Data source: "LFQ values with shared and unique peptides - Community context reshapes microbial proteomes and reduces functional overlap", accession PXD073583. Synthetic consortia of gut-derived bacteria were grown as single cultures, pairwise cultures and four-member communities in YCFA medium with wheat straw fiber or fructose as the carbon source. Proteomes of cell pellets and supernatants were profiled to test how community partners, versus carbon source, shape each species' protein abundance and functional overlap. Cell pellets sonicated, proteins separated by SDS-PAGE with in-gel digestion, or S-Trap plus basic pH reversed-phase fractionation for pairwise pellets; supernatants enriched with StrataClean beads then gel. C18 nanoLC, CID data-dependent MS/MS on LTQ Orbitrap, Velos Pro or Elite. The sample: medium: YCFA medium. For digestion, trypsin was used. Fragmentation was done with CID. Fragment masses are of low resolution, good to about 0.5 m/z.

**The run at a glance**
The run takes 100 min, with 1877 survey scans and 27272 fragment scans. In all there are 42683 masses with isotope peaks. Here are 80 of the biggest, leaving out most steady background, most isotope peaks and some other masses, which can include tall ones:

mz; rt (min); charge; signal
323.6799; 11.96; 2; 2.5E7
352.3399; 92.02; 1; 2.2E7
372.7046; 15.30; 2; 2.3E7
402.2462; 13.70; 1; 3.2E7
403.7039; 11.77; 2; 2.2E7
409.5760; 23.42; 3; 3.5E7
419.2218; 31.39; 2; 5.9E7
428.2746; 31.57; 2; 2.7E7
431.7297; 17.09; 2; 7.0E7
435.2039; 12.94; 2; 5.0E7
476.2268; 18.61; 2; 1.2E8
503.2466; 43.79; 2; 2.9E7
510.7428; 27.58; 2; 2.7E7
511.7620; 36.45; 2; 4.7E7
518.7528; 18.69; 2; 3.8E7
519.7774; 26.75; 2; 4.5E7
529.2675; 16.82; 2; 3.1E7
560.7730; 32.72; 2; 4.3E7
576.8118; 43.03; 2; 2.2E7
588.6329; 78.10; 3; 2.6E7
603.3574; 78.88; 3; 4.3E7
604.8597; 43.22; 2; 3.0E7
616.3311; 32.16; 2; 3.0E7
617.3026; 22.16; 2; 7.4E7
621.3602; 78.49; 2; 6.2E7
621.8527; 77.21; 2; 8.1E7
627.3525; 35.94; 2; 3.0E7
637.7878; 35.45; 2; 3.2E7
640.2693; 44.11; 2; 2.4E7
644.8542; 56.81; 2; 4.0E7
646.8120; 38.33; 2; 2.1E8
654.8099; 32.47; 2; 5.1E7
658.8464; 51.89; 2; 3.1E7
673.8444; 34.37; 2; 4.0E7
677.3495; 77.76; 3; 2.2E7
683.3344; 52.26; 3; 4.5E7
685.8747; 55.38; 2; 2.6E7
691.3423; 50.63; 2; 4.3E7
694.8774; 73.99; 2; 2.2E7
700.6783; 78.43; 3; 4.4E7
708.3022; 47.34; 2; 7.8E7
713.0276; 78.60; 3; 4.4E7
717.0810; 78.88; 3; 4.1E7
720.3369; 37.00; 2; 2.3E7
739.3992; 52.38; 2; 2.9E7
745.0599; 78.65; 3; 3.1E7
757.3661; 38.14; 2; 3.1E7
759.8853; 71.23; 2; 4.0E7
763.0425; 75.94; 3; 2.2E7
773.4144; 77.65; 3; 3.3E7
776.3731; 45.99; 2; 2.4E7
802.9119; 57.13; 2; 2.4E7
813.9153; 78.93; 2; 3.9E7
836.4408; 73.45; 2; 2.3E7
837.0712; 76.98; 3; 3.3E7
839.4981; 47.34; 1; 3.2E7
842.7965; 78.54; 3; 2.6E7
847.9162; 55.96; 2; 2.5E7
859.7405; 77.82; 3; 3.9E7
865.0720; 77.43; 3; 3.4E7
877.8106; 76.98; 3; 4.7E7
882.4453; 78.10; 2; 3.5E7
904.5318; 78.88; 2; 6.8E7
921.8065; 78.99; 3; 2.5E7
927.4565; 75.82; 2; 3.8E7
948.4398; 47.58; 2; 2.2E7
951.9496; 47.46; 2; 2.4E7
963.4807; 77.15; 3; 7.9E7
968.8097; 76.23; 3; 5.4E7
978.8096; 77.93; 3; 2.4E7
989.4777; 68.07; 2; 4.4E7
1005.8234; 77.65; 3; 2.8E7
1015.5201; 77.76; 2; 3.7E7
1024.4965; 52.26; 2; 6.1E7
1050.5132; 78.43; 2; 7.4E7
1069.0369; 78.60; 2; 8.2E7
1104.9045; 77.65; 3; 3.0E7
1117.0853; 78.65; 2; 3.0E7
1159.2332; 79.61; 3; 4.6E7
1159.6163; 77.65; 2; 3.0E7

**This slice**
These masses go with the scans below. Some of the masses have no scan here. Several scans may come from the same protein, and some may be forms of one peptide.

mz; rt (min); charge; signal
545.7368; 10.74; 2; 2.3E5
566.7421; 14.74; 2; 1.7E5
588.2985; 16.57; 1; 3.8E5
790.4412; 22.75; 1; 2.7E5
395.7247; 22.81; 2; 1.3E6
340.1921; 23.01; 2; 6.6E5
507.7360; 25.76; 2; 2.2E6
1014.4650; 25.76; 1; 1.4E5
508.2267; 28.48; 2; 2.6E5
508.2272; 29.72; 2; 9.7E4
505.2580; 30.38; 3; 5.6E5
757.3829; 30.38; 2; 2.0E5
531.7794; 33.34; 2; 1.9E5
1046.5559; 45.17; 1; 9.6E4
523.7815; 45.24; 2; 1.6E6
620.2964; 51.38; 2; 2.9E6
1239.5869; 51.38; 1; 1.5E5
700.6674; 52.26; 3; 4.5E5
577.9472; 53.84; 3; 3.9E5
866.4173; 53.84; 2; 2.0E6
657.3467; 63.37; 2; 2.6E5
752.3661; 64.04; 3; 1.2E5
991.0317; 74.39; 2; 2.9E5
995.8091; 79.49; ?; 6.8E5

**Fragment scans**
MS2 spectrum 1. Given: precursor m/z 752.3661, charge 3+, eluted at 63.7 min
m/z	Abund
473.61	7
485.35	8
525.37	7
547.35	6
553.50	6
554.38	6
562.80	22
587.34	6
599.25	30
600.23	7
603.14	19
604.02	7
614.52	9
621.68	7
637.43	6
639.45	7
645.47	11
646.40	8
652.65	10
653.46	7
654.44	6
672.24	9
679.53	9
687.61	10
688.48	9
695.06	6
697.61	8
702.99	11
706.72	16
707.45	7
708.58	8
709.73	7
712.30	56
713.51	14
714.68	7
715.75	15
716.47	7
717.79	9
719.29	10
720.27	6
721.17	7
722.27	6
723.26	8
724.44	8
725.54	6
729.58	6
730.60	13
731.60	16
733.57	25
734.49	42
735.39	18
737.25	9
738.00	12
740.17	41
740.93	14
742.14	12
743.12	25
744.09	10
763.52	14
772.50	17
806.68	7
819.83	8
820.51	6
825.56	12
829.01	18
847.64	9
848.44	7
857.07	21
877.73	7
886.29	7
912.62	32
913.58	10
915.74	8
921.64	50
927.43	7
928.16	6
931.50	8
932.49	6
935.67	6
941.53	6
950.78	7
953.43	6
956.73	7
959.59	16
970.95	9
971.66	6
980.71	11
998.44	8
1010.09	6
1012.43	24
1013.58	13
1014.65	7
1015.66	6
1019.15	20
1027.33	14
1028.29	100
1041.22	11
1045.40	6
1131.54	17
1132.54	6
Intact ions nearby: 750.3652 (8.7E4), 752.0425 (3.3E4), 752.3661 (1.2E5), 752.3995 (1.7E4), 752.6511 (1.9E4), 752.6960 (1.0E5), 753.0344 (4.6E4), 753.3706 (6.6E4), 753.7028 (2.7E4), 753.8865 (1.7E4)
Leading candidate: TVNVETEDKDPDSILNFYR - very high
Source protein: Oligo-1,6-glucosidase (SAMN02745229_01658, A0A1M5YPH6, Butyrivibrio fibrisolvens)
Fragment matches:
485.35 → y3
599.25 → y4
712.30 → y5
825.56 → y6
912.62 → y7
1027.33 → y8
562.80 → y9++
857.07 → y14++
921.64 → y15++
970.95 → y16++
1028.29 → y17++
1131.54 → b10
672.24 → b12++
715.75 → b13++
772.50 → b14++
829.01 → b15++
959.59 → b17++
1041.22 → b18++
600.23 → y4 iso1
913.58 → y7 iso1
1132.54 → b10 iso1

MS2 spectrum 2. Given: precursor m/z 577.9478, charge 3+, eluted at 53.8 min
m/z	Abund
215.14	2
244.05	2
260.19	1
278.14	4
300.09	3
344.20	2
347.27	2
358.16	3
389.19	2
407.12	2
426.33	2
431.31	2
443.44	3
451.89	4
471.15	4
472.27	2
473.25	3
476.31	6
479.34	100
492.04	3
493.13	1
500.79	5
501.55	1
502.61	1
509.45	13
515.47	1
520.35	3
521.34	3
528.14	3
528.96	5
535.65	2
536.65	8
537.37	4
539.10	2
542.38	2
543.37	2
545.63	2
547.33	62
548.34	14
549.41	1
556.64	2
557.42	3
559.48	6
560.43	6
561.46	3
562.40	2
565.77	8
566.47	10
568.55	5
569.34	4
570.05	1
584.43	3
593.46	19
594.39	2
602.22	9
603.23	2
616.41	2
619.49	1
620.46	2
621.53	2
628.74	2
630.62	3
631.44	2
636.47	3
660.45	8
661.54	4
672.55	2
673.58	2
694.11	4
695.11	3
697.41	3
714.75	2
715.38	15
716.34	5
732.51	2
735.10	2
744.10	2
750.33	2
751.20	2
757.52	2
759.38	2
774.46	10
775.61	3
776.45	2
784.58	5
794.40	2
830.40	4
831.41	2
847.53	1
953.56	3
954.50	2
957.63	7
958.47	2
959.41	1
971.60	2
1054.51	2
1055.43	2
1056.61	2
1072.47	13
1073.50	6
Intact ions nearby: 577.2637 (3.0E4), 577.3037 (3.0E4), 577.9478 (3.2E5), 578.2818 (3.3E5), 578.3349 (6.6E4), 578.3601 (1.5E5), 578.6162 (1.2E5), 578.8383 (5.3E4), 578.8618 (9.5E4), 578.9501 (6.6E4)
Leading candidate: VDEEELDQNIAETVK - very high
Source protein: Transcriptional attenuator, LytR family (SAMN02745229_04043, A0A1M6G871, Butyrivibrio fibrisolvens)
Fragment matches:
476.31 → y4
547.33 → y5
660.45 → y6
774.46 → y7
451.89 → y8++
509.45 → y9++
344.20 → b3
473.25 → b4
602.22 → b5
715.38 → b6
830.40 → b7
479.34 → b8++
1072.47 → b9
536.65 → b9++
593.46 → b10++
548.34 → y5 iso1
603.23 → b5 iso1
661.54 → y6 iso1
716.34 → b6 iso1
775.61 → y7 iso1
831.41 → b7 iso1
1073.50 → b9 iso1

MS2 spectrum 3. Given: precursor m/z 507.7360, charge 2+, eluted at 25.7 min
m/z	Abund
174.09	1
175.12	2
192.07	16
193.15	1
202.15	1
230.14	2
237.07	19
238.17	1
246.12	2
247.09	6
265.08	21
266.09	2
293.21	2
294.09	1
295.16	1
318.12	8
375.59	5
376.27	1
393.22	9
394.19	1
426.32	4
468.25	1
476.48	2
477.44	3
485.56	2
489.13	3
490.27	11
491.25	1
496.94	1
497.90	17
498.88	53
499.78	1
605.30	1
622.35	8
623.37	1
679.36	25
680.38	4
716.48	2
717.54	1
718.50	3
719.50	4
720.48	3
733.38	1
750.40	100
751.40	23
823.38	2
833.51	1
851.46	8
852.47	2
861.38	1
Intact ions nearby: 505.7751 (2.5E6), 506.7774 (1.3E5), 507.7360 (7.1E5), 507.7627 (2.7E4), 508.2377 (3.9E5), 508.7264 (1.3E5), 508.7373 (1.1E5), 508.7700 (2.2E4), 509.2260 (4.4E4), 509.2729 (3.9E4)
Leading candidate: YTAGNDFAR - very high
Source protein: Transcriptional attenuator, LytR family (SAMN02745229_04043, A0A1M6G871, Butyrivibrio fibrisolvens)
Fragment matches:
679.36 → y6
750.40 → y7
375.59 → y7++
851.46 → y8
426.32 → y8++
265.08 → b2
247.09 → b2-H2O
318.12 → b3-H2O
489.13 → b5-H2O
237.07 → a2
393.22 → y3 or b4
490.27 → b5-NH3 or y4-H2O
498.88 → prec-H2O++
680.38 → y6 iso1
751.40 → y7 iso1
852.47 → y8 iso1

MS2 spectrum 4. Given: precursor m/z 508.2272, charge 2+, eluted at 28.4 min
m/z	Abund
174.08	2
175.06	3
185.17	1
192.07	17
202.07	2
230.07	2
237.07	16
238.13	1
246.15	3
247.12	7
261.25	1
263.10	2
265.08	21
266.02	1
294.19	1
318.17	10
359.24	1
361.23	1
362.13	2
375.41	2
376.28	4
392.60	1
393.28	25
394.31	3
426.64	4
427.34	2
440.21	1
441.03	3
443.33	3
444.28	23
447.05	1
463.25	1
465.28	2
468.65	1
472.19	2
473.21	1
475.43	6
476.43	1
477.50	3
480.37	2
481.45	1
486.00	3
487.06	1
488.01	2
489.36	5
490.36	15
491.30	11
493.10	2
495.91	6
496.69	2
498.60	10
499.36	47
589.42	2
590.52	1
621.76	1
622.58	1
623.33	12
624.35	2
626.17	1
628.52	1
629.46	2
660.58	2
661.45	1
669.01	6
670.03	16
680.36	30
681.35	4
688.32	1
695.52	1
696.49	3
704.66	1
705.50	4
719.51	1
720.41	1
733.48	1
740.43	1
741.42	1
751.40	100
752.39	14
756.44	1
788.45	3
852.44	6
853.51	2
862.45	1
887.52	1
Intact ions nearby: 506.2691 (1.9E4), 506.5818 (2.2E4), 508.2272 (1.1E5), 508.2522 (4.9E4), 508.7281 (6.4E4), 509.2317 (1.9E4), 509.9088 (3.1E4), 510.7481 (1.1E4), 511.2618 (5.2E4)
Leading candidate: YTAGN[+0.9840]DFAR - high
Source protein: Transcriptional attenuator, LytR family (SAMN02745229_04043, A0A1M6G871, Butyrivibrio fibrisolvens)
Fragment matches:
175.06 → y1
246.15 → y2
393.28 → y3
680.36 → y6
751.40 → y7
852.44 → y8
265.08 → b2
247.12 → b2-H2O
318.17 → b3-H2O
237.07 → a2
490.36 → y4-H2O or b5-H2O
623.33 → y5 or b6
499.36 → prec-H2O++
394.31 → y3 iso1
681.35 → y6 iso1
752.39 → y7 iso1
853.51 → y8 iso1

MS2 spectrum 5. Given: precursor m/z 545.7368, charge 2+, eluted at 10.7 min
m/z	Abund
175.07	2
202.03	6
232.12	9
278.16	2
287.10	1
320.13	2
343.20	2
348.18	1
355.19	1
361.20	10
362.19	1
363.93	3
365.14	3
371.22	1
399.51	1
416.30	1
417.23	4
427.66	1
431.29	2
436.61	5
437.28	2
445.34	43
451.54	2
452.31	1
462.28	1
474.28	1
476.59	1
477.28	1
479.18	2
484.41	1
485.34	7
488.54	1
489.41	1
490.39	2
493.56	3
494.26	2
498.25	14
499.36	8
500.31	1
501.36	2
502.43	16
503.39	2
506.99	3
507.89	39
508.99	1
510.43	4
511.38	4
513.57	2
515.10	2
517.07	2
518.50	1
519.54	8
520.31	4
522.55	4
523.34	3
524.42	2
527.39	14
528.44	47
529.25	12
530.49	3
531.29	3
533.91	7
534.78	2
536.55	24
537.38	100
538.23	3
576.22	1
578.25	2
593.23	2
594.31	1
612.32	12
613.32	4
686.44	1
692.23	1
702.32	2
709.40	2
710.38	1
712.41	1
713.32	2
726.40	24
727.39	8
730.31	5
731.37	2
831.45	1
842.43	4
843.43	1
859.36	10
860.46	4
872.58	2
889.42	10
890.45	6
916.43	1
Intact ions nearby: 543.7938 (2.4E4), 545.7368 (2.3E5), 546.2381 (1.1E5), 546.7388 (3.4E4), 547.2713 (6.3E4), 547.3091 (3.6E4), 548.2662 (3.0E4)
Leading candidate: SNYNNHEGR - very high
Source protein: Transcriptional attenuator, LytR family (SAMN02745229_04043, A0A1M6G871, Butyrivibrio fibrisolvens)
Fragment matches:
175.07 → y1
232.12 → y2
361.20 → y3
498.25 → y4
612.32 → y5
726.40 → y6
889.42 → y7
445.34 → y7++
502.43 → y8++
202.03 → b2
365.14 → b3
730.31 → b6
859.36 → b7
713.32 → b6-NH3
536.55 → prec-H2O++
362.19 → y3 iso1
613.32 → y5 iso1
727.39 → y6 iso1
731.37 → b6 iso1
860.46 → b7 iso1
890.45 → y7 iso1

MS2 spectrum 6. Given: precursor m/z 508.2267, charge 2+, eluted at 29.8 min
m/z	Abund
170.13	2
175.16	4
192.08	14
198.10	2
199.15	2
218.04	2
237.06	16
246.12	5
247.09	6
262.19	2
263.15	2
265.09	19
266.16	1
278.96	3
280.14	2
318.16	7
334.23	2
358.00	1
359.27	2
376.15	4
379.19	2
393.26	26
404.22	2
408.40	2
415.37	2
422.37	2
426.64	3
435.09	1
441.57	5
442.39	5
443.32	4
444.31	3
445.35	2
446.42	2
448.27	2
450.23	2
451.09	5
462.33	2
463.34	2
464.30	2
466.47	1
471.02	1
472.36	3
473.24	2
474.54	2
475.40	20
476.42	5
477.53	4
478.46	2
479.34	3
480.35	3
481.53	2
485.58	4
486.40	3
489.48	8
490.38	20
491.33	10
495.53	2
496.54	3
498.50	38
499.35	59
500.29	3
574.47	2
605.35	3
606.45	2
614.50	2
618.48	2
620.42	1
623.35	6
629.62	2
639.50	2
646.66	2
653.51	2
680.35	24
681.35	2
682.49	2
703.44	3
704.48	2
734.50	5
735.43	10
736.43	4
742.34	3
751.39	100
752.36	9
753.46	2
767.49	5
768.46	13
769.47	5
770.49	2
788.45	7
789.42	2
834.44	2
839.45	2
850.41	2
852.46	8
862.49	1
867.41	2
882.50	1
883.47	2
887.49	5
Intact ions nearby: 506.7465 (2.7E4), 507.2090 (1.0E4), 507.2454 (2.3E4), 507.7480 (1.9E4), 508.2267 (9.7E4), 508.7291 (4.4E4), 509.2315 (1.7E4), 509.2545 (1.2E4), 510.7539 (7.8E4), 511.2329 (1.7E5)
Same precursor as scan 4. The peaks in common include that scan's b2, y1, y2, y6, y7 and y8.
Leading candidate: YTAGN[+0.9840]DFAR - high
Source protein: Transcriptional attenuator, LytR family (SAMN02745229_04043, A0A1M6G871, Butyrivibrio fibrisolvens)
Fragment matches:
175.16 → y1
246.12 → y2
680.35 → y6
751.39 → y7
852.46 → y8
265.09 → b2
247.09 → b2-H2O
318.16 → b3-H2O
237.06 → a2
742.34 → a7
393.26 → y3 or b4
490.38 → y4-H2O or b5-H2O
499.35 → prec-H2O++
681.35 → y6 iso1

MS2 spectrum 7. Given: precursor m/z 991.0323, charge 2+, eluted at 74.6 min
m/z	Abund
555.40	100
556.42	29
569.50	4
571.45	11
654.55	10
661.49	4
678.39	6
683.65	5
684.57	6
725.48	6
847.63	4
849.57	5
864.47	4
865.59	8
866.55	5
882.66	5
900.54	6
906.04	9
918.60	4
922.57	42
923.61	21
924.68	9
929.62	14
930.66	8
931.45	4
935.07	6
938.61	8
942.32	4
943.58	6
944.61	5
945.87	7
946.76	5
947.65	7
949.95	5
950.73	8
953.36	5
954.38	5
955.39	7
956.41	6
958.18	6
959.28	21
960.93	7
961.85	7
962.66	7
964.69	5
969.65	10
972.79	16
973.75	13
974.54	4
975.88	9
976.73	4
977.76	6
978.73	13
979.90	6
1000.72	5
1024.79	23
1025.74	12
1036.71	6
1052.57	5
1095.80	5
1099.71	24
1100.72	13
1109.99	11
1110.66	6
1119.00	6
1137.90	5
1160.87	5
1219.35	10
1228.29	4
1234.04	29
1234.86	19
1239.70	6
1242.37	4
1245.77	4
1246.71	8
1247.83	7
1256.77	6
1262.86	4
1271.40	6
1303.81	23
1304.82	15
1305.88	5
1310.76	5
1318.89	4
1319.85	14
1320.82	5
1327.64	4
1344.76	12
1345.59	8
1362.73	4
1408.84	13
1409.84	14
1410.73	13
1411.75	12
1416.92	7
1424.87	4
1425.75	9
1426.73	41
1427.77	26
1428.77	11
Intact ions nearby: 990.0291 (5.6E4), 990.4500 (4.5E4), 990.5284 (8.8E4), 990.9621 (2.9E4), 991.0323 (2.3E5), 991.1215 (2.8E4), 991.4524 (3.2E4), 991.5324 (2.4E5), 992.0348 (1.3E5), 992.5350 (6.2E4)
Leading candidate: DGYTKLGFLGGM[+15.9949]AVPAVIR - very high
Source protein: BMP family ABC transporter substrate-binding protein (DWZ04_03270, A0A3E2UWL2, Faecalibacterium prausnitzii)
Fragment matches:
555.40 → y5
654.55 → y6
725.48 → y7
929.62 → y9
1099.71 → y11
1246.71 → y12
1303.81 → y13
1416.92 → y14
678.39 → b6
1052.57 → b10
1256.77 → b12
1327.64 → b13
1426.73 → b14
661.49 → b6-NH3
864.47 → b8-H2O
865.59 → b8-NH3
1239.70 → b12-NH3
1310.76 → b13-NH3
1408.84 → b14-H2O
1409.84 → b14-NH3
556.42 → y5 iso1
866.55 → b8-NH3 iso1
930.66 → y9 iso1
1100.72 → y11 iso1
1247.83 → y12 iso1
1304.82 → y13 iso1
1410.73 → b14-NH3 iso1
1427.77 → b14 iso1

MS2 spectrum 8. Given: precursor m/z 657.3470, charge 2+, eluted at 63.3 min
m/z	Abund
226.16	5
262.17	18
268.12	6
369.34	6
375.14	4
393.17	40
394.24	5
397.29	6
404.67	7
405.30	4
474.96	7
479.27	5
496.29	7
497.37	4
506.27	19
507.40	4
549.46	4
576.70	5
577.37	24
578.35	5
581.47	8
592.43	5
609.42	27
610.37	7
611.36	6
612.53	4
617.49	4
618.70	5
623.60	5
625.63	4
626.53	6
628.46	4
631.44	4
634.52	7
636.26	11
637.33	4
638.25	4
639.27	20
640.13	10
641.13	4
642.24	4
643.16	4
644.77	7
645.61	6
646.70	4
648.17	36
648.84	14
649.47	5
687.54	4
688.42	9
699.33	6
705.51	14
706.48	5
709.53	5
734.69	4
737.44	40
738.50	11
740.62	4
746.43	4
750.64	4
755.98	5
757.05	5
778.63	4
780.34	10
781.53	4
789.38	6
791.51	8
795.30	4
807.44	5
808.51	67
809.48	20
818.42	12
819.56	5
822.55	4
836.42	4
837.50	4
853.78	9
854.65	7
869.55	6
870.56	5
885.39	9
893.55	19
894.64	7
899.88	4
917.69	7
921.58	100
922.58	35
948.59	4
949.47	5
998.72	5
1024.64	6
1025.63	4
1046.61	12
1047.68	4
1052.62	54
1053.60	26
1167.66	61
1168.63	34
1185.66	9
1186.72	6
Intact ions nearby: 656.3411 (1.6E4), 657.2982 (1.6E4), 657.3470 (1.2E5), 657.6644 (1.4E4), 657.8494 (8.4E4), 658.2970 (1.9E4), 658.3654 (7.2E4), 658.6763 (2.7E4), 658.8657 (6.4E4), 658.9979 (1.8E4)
Leading candidate: [-17.0265]-QREVIQAIMDK - very high
Source protein: Transcriptional attenuator, LytR family (SAMN02745229_04043, A0A1M6G871, Butyrivibrio fibrisolvens)
Fragment matches:
262.17 → y2
393.17 → y3
506.27 → y4
577.37 → y5
705.51 → y6
818.42 → y7
1046.61 → y9
268.12 → b2
397.29 → b3
496.29 → b4
609.42 → b5
737.44 → b6
808.51 → b7
921.58 → b8
1052.62 → b9
1167.66 → b10
688.42 → y6-NH3
1185.66 → y10-NH3
479.27 → b4-NH3
592.43 → b5-NH3
791.51 → b7-NH3
893.55 → a8
1024.64 → a9
648.17 → prec-H2O++
394.24 → y3 iso1
507.40 → y4 iso1
578.35 → y5 iso1
610.37 → b5 iso1
706.48 → y6 iso1
738.50 → b6 iso1
809.48 → b7 iso1
819.56 → y7 iso1
922.58 → b8 iso1
1047.68 → y9 iso1
1053.60 → b9 iso1
1168.63 → b10 iso1
1186.72 → y10-NH3 iso1

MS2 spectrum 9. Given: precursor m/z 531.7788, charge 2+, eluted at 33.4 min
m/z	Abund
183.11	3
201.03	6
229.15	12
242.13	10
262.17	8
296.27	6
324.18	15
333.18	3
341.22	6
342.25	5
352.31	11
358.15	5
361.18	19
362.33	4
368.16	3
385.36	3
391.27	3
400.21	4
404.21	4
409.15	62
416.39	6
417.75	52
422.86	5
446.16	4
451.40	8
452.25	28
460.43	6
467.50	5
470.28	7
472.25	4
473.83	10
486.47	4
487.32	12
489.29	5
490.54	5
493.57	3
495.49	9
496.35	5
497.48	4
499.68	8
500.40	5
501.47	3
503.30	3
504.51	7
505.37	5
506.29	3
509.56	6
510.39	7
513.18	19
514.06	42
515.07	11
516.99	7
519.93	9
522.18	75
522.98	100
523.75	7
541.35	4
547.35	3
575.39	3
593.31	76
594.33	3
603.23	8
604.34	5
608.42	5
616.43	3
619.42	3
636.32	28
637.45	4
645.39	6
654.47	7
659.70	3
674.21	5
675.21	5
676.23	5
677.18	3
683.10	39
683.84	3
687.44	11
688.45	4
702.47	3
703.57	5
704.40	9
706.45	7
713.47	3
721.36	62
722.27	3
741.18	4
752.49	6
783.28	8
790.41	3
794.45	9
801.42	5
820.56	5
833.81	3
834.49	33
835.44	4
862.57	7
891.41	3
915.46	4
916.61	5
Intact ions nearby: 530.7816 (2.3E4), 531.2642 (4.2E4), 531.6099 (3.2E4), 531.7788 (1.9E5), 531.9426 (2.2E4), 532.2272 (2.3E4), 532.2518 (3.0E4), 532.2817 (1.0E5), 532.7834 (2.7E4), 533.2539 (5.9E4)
Leading candidate: EVIQAIM[+15.9949]DK - very high
Source protein: Transcriptional attenuator, LytR family (SAMN02745229_04043, A0A1M6G871, Butyrivibrio fibrisolvens)
Fragment matches:
262.17 → y2
409.15 → y3
522.18 → y4
593.31 → y5
721.36 → y6
361.18 → y6++
834.49 → y7
417.75 → y7++
229.15 → b2
470.28 → b4
541.35 → b5
654.47 → b6
801.42 → b7
704.40 → y6-NH3
352.31 → y6-H2O++
915.46 → y8-H2O
324.18 → b3-H2O
452.25 → b4-H2O
636.32 → b6-H2O
522.98 → prec-H2O++
594.33 → y5 iso1
722.27 → y6 iso1
835.44 → y7 iso1

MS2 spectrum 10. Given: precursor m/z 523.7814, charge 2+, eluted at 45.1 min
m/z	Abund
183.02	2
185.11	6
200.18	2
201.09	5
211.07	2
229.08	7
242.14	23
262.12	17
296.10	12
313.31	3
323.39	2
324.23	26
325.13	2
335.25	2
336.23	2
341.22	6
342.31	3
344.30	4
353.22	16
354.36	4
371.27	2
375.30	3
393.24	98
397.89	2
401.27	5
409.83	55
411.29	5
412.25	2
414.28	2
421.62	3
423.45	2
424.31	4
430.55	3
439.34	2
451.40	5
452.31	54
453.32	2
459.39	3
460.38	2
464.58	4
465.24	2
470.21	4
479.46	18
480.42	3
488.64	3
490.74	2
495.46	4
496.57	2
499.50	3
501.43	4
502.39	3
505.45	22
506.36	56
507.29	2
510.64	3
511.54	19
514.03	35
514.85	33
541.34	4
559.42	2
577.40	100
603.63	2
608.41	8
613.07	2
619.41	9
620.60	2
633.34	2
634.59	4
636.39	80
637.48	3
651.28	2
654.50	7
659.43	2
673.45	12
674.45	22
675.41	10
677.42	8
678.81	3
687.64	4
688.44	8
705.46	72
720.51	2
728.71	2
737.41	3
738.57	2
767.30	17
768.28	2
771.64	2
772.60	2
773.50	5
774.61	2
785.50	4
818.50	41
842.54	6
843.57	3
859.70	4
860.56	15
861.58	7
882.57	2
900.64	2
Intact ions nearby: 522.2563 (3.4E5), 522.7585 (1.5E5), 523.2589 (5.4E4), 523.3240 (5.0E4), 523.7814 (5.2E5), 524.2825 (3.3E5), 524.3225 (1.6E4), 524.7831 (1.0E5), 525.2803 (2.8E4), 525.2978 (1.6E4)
Against scan 9, the neutral mass is about 15.99 Da lighter. The peaks in common include that scan's b5, b6 and y2. Shifted by that mass: scan 9's b7 to 785.50, y3 to 393.24, y4 to 506.36, y5 to 577.40, y6 to 705.46.
Leading candidate: EVIQAIMDK - very high
Source protein: Transcriptional attenuator, LytR family (SAMN02745229_04043, A0A1M6G871, Butyrivibrio fibrisolvens)
Fragment matches:
262.12 → y2
393.24 → y3
506.36 → y4
577.40 → y5
705.46 → y6
353.22 → y6++
818.50 → y7
409.83 → y7++
342.31 → b3
541.34 → b5
654.50 → b6
785.50 → b7
688.44 → y6-NH3
324.23 → b3-H2O
452.31 → b4-H2O
636.39 → b6-H2O
201.09 → a2
507.29 → y4 iso1

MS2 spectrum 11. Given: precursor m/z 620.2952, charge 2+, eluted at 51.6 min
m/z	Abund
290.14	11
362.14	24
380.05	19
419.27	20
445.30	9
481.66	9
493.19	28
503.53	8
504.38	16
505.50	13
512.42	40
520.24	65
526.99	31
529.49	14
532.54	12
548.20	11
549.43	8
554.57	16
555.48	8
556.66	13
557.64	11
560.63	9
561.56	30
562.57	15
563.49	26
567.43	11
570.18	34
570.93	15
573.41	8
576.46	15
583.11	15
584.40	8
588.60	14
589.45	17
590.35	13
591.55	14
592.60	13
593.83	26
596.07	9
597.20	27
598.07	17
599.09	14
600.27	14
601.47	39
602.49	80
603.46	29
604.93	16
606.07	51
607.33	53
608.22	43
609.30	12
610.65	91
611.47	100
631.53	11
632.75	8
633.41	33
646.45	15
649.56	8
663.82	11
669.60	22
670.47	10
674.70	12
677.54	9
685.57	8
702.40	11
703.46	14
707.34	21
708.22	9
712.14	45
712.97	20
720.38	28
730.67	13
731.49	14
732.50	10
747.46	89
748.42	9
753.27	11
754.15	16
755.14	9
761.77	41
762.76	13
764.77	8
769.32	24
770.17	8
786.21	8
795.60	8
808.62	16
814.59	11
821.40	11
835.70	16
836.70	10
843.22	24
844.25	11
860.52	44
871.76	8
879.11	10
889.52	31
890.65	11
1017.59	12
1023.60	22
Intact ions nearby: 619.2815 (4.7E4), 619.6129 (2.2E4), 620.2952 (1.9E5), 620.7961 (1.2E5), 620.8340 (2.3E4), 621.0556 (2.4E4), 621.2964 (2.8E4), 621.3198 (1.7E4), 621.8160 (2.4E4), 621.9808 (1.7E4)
Leading candidate: DTYLNLTEDR - very high
Source protein: Transcriptional attenuator, LytR family (SAMN02745229_04043, A0A1M6G871, Butyrivibrio fibrisolvens)
Fragment matches:
290.14 → y2
419.27 → y3
520.24 → y4
633.41 → y5
747.46 → y6
860.52 → y7
1023.60 → y8
512.42 → y8++
493.19 → b4
607.33 → b5
720.38 → b6
821.40 → b7
362.14 → b3-H2O
702.40 → b6-H2O
611.47 → prec-H2O++
748.42 → y6 iso1

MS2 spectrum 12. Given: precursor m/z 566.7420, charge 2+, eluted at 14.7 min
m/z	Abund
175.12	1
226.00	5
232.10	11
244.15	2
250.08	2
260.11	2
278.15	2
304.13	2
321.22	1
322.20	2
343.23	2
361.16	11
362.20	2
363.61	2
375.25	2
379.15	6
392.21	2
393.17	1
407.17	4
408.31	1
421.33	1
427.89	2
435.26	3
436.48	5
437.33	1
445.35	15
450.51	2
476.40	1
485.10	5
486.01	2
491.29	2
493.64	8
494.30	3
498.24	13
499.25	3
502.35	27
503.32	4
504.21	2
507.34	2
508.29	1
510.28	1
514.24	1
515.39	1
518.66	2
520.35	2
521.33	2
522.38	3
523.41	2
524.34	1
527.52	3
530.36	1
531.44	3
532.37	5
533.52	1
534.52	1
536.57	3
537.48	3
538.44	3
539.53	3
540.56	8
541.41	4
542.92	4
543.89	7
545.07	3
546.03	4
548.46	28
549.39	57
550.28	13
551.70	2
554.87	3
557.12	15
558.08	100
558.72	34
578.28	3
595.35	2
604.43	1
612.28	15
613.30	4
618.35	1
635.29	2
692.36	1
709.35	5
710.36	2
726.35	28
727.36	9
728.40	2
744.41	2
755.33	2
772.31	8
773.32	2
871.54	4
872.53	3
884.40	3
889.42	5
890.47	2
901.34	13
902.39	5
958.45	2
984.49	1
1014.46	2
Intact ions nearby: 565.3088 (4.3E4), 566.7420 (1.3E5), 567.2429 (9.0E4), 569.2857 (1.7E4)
Compared with scan 5, the neutral mass is about 42.01 Da heavier. Recurring here: scan 5's y2, y3, y4, y5, y6, y7, y7++ and y8++. Shifted by that mass: scan 5's b2 to 244.15, b3 to 407.17, b6 to 772.31, b7 to 901.34.
Leading candidate: [+42.0106]-SNYNNHEGR - very high
Source protein: Transcriptional attenuator, LytR family (SAMN02745229_04043, A0A1M6G871, Butyrivibrio fibrisolvens)
Fragment matches:
232.10 → y2
361.16 → y3
498.24 → y4
612.28 → y5
726.35 → y6
889.42 → y7
445.35 → y7++
502.35 → y8++
244.15 → b2
407.17 → b3
521.33 → b4
635.29 → b5
772.31 → b6
901.34 → b7
958.45 → b8
595.35 → y5-NH3
709.35 → y6-NH3
226.00 → b2-H2O
884.40 → b7-NH3
379.15 → a3
558.08 → prec-H2O++
558.72 → prec-NH3++
362.20 → y3 iso1
408.31 → b3 iso1
499.25 → y4 iso1
613.30 → y5 iso1
710.36 → y6-NH3 iso1
727.36 → y6 iso1
773.32 → b6 iso1
890.47 → y7 iso1
902.39 → b7 iso1

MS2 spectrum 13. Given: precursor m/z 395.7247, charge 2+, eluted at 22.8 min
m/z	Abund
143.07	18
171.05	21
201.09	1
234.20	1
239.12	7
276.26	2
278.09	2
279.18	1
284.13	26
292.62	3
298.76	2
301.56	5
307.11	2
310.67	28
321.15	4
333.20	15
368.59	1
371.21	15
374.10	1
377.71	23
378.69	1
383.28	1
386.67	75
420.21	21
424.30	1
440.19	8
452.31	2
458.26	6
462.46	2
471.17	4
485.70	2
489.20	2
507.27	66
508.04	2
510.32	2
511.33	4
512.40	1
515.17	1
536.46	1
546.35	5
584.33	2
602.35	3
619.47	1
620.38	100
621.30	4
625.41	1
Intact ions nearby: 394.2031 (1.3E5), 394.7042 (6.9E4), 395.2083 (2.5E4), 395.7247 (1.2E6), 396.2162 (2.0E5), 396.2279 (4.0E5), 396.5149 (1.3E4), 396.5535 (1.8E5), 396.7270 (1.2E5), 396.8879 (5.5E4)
Leading candidate: GILSSGTR - very high
Source protein: Transcriptional attenuator, LytR family (SAMN02745229_04043, A0A1M6G871, Butyrivibrio fibrisolvens)
Fragment matches:
333.20 → y3
420.21 → y4
507.27 → y5
620.38 → y6
310.67 → y6++
171.05 → b2
284.13 → b3
371.21 → b4
458.26 → b5
602.35 → y6-H2O
440.19 → b5-H2O
143.07 → a2
386.67 → prec-H2O++
621.30 → y6 iso1

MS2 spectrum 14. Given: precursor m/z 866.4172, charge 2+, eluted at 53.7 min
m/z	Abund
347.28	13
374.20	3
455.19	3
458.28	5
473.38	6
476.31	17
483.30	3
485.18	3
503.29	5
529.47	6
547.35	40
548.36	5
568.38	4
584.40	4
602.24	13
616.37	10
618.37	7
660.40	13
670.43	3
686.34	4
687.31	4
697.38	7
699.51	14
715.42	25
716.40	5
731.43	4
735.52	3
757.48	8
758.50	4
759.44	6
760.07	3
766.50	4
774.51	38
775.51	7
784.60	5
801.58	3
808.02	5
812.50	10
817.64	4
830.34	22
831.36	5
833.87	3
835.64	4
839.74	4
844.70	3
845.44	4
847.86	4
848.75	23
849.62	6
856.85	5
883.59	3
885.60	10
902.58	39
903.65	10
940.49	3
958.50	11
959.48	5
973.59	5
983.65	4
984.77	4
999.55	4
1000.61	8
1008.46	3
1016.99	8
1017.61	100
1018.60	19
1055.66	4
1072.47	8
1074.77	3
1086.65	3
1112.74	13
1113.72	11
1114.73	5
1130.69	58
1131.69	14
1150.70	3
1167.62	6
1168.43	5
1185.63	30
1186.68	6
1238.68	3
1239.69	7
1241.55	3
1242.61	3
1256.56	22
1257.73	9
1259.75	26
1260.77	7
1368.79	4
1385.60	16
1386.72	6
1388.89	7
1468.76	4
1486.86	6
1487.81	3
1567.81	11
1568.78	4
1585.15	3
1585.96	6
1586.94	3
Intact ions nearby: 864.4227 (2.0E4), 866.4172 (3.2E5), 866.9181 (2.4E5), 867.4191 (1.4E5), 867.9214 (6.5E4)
Same neutral mass as scan 2, in a different charge state and at about the same time. Shared peaks include that scan's b5, b6, b7, b9, y4, y5, y6 and y7.
Leading candidate: VDEEELDQNIAETVK - very high
Source protein: Transcriptional attenuator, LytR family (SAMN02745229_04043, A0A1M6G871, Butyrivibrio fibrisolvens)
Fragment matches:
347.28 → y3
476.31 → y4
547.35 → y5
660.40 → y6
774.51 → y7
902.58 → y8
1017.61 → y9
1130.69 → y10
1259.75 → y11
1388.89 → y12
759.44 → y13++
473.38 → b4
602.24 → b5
715.42 → b6
830.34 → b7
958.50 → b8
1072.47 → b9
1185.63 → b10
1256.56 → b11
1385.60 → b12
1486.86 → b13
458.28 → y4-H2O
757.48 → y7-NH3
885.60 → y8-NH3
999.55 → y9-H2O
1000.61 → y9-NH3
1112.74 → y10-H2O
455.19 → b4-H2O
697.38 → b6-H2O
812.50 → b7-H2O
940.49 → b8-H2O
1167.62 → b10-H2O
1238.68 → b11-H2O
1239.69 → b11-NH3
1468.76 → b13-H2O
1567.81 → b14-H2O
687.31 → a6
548.36 → y5 iso1
716.40 → b6 iso1
758.50 → y7-NH3 iso1
775.51 → y7 iso1
831.36 → b7 iso1
903.65 → y8 iso1
959.48 → b8 iso1
1018.60 → y9 iso1
1113.72 → y10-H2O iso1
1131.69 → y10 iso1
1168.43 → b10-H2O iso1
1186.68 → b10 iso1
1257.73 → b11 iso1
1260.77 → y11 iso1
1386.72 → b12 iso1
1487.81 → b13 iso1

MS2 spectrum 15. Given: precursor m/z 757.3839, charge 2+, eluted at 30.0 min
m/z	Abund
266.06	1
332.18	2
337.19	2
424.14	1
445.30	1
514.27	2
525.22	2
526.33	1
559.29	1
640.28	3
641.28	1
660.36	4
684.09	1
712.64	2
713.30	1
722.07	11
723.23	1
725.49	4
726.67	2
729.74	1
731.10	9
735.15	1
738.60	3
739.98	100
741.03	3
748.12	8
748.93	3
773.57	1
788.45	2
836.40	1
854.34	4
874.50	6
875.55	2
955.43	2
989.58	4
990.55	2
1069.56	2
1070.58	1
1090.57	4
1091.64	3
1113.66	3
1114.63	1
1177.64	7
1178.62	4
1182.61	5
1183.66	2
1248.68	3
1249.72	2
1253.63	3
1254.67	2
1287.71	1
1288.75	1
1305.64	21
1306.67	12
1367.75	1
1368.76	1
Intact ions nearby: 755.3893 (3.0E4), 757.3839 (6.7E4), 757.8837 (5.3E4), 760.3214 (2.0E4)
Leading candidate: AHGASTDTLTNIANK - very high
Source protein: Transcriptional attenuator, LytR family (SAMN02745229_04043, A0A1M6G871, Butyrivibrio fibrisolvens)
Fragment matches:
332.18 → y3
445.30 → y4
559.29 → y5
660.36 → y6
874.50 → y8
989.58 → y9
1090.57 → y10
1177.64 → y11
1248.68 → y12
1305.64 → y13
722.07 → y14++
640.28 → b7
854.34 → b9
955.43 → b10
1182.61 → b12
1253.63 → b13
748.12 → prec-H2O++
641.28 → b7 iso1
875.55 → y8 iso1
990.55 → y9 iso1
1091.64 → y10 iso1
1178.62 → y11 iso1
1183.66 → b12 iso1
1249.72 → y12 iso1
1254.67 → b13 iso1
1306.67 → y13 iso1

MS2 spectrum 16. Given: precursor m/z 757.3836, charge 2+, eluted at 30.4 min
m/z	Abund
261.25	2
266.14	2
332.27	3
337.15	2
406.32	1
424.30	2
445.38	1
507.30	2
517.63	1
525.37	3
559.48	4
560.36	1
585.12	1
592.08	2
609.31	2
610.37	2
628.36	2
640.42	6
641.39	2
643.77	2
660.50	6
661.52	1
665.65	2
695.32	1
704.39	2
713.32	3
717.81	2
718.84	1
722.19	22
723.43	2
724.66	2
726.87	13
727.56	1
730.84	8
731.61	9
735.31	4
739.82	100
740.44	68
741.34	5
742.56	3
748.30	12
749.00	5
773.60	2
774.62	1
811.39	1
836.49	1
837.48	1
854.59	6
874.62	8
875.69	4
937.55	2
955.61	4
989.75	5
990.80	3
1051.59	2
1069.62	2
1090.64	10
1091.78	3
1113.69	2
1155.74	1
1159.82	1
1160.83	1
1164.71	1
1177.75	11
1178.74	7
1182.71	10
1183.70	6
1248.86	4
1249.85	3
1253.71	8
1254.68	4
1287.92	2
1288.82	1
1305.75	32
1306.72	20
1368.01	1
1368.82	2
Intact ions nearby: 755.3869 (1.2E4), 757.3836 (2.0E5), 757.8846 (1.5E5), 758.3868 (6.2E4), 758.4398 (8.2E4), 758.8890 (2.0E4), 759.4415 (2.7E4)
Same precursor as scan 15 and at about the same time. The peaks in common include scan 15's y6, y8, y9, y10, y11, y12, y13 and y14++.
Leading candidate: AHGASTDTLTNIANK - very high
Source protein: Transcriptional attenuator, LytR family (SAMN02745229_04043, A0A1M6G871, Butyrivibrio fibrisolvens)
Fragment matches:
332.27 → y3
559.48 → y5
660.50 → y6
773.60 → y7
874.62 → y8
989.75 → y9
1090.64 → y10
1177.75 → y11
1248.86 → y12
1305.75 → y13
722.19 → y14++
266.14 → b3
525.37 → b6
640.42 → b7
854.59 → b9
955.61 → b10
1069.62 → b11
1182.71 → b12
1253.71 → b13
507.30 → b6-H2O
937.55 → b10-H2O
748.30 → prec-H2O++
560.36 → y5 iso1
641.39 → b7 iso1
661.52 → y6 iso1
774.62 → y7 iso1
875.69 → y8 iso1
990.80 → y9 iso1
1091.78 → y10 iso1
1178.74 → y11 iso1
1183.70 → b12 iso1
1249.85 → y12 iso1
1254.68 → b13 iso1
1306.72 → y13 iso1

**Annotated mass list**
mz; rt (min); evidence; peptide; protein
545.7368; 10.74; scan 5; SNYNNHEGR; Transcriptional attenuator, LytR family (A0A1M6G871)
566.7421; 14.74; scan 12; [+42.0106]-SNYNNHEGR; Transcriptional attenuator, LytR family (A0A1M6G871)
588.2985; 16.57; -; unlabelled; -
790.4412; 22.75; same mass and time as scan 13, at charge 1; GILSSGTR; Transcriptional attenuator, LytR family (A0A1M6G871)
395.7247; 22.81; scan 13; GILSSGTR; Transcriptional attenuator, LytR family (A0A1M6G871)
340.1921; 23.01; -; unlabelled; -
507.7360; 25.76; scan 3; YTAGNDFAR; Transcriptional attenuator, LytR family (A0A1M6G871)
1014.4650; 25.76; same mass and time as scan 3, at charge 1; YTAGNDFAR; Transcriptional attenuator, LytR family (A0A1M6G871)
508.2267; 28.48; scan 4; YTAGN[+0.9840]DFAR; Transcriptional attenuator, LytR family (A0A1M6G871)
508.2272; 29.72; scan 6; YTAGN[+0.9840]DFAR; Transcriptional attenuator, LytR family (A0A1M6G871)
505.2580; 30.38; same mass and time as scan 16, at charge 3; AHGASTDTLTNIANK; Transcriptional attenuator, LytR family (A0A1M6G871)
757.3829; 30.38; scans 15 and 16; AHGASTDTLTNIANK; Transcriptional attenuator, LytR family (A0A1M6G871)
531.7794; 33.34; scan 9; EVIQAIM[+15.9949]DK; Transcriptional attenuator, LytR family (A0A1M6G871)
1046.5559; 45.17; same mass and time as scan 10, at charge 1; EVIQAIMDK; Transcriptional attenuator, LytR family (A0A1M6G871)
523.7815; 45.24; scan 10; EVIQAIMDK; Transcriptional attenuator, LytR family (A0A1M6G871)
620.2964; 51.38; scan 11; DTYLNLTEDR; Transcriptional attenuator, LytR family (A0A1M6G871)
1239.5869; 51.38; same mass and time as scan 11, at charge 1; DTYLNLTEDR; Transcriptional attenuator, LytR family (A0A1M6G871)
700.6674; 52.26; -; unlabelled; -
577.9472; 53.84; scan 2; VDEEELDQNIAETVK; Transcriptional attenuator, LytR family (A0A1M6G871)
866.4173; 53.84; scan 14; VDEEELDQNIAETVK; Transcriptional attenuator, LytR family (A0A1M6G871)
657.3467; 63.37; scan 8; [-17.0265]-QREVIQAIMDK; Transcriptional attenuator, LytR family (A0A1M6G871)
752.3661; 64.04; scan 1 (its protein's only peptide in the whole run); TVNVETEDKDPDSILNFYR; Oligo-1,6-glucosidase (A0A1M5YPH6) (rests on one peptide)
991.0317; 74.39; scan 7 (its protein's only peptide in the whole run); DGYTKLGFLGGM[+15.9949]AVPAVIR; BMP family ABC transporter substrate-binding protein (A0A3E2UWL2) (rests on one peptide)
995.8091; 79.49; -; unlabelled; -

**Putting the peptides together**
- Scans 2, 3, 4, 5, 6, 8, 9, 10, 11, 12, 13, 14, 15 and 16: 8 peptides of Transcriptional attenuator, LytR family (SAMN02745229_04043, A0A1M6G871, Butyrivibrio fibrisolvens). These scans cover residues 2-10, 174-188, 209-216, 240-249, 350-358 and 362-387 of its 480 residues.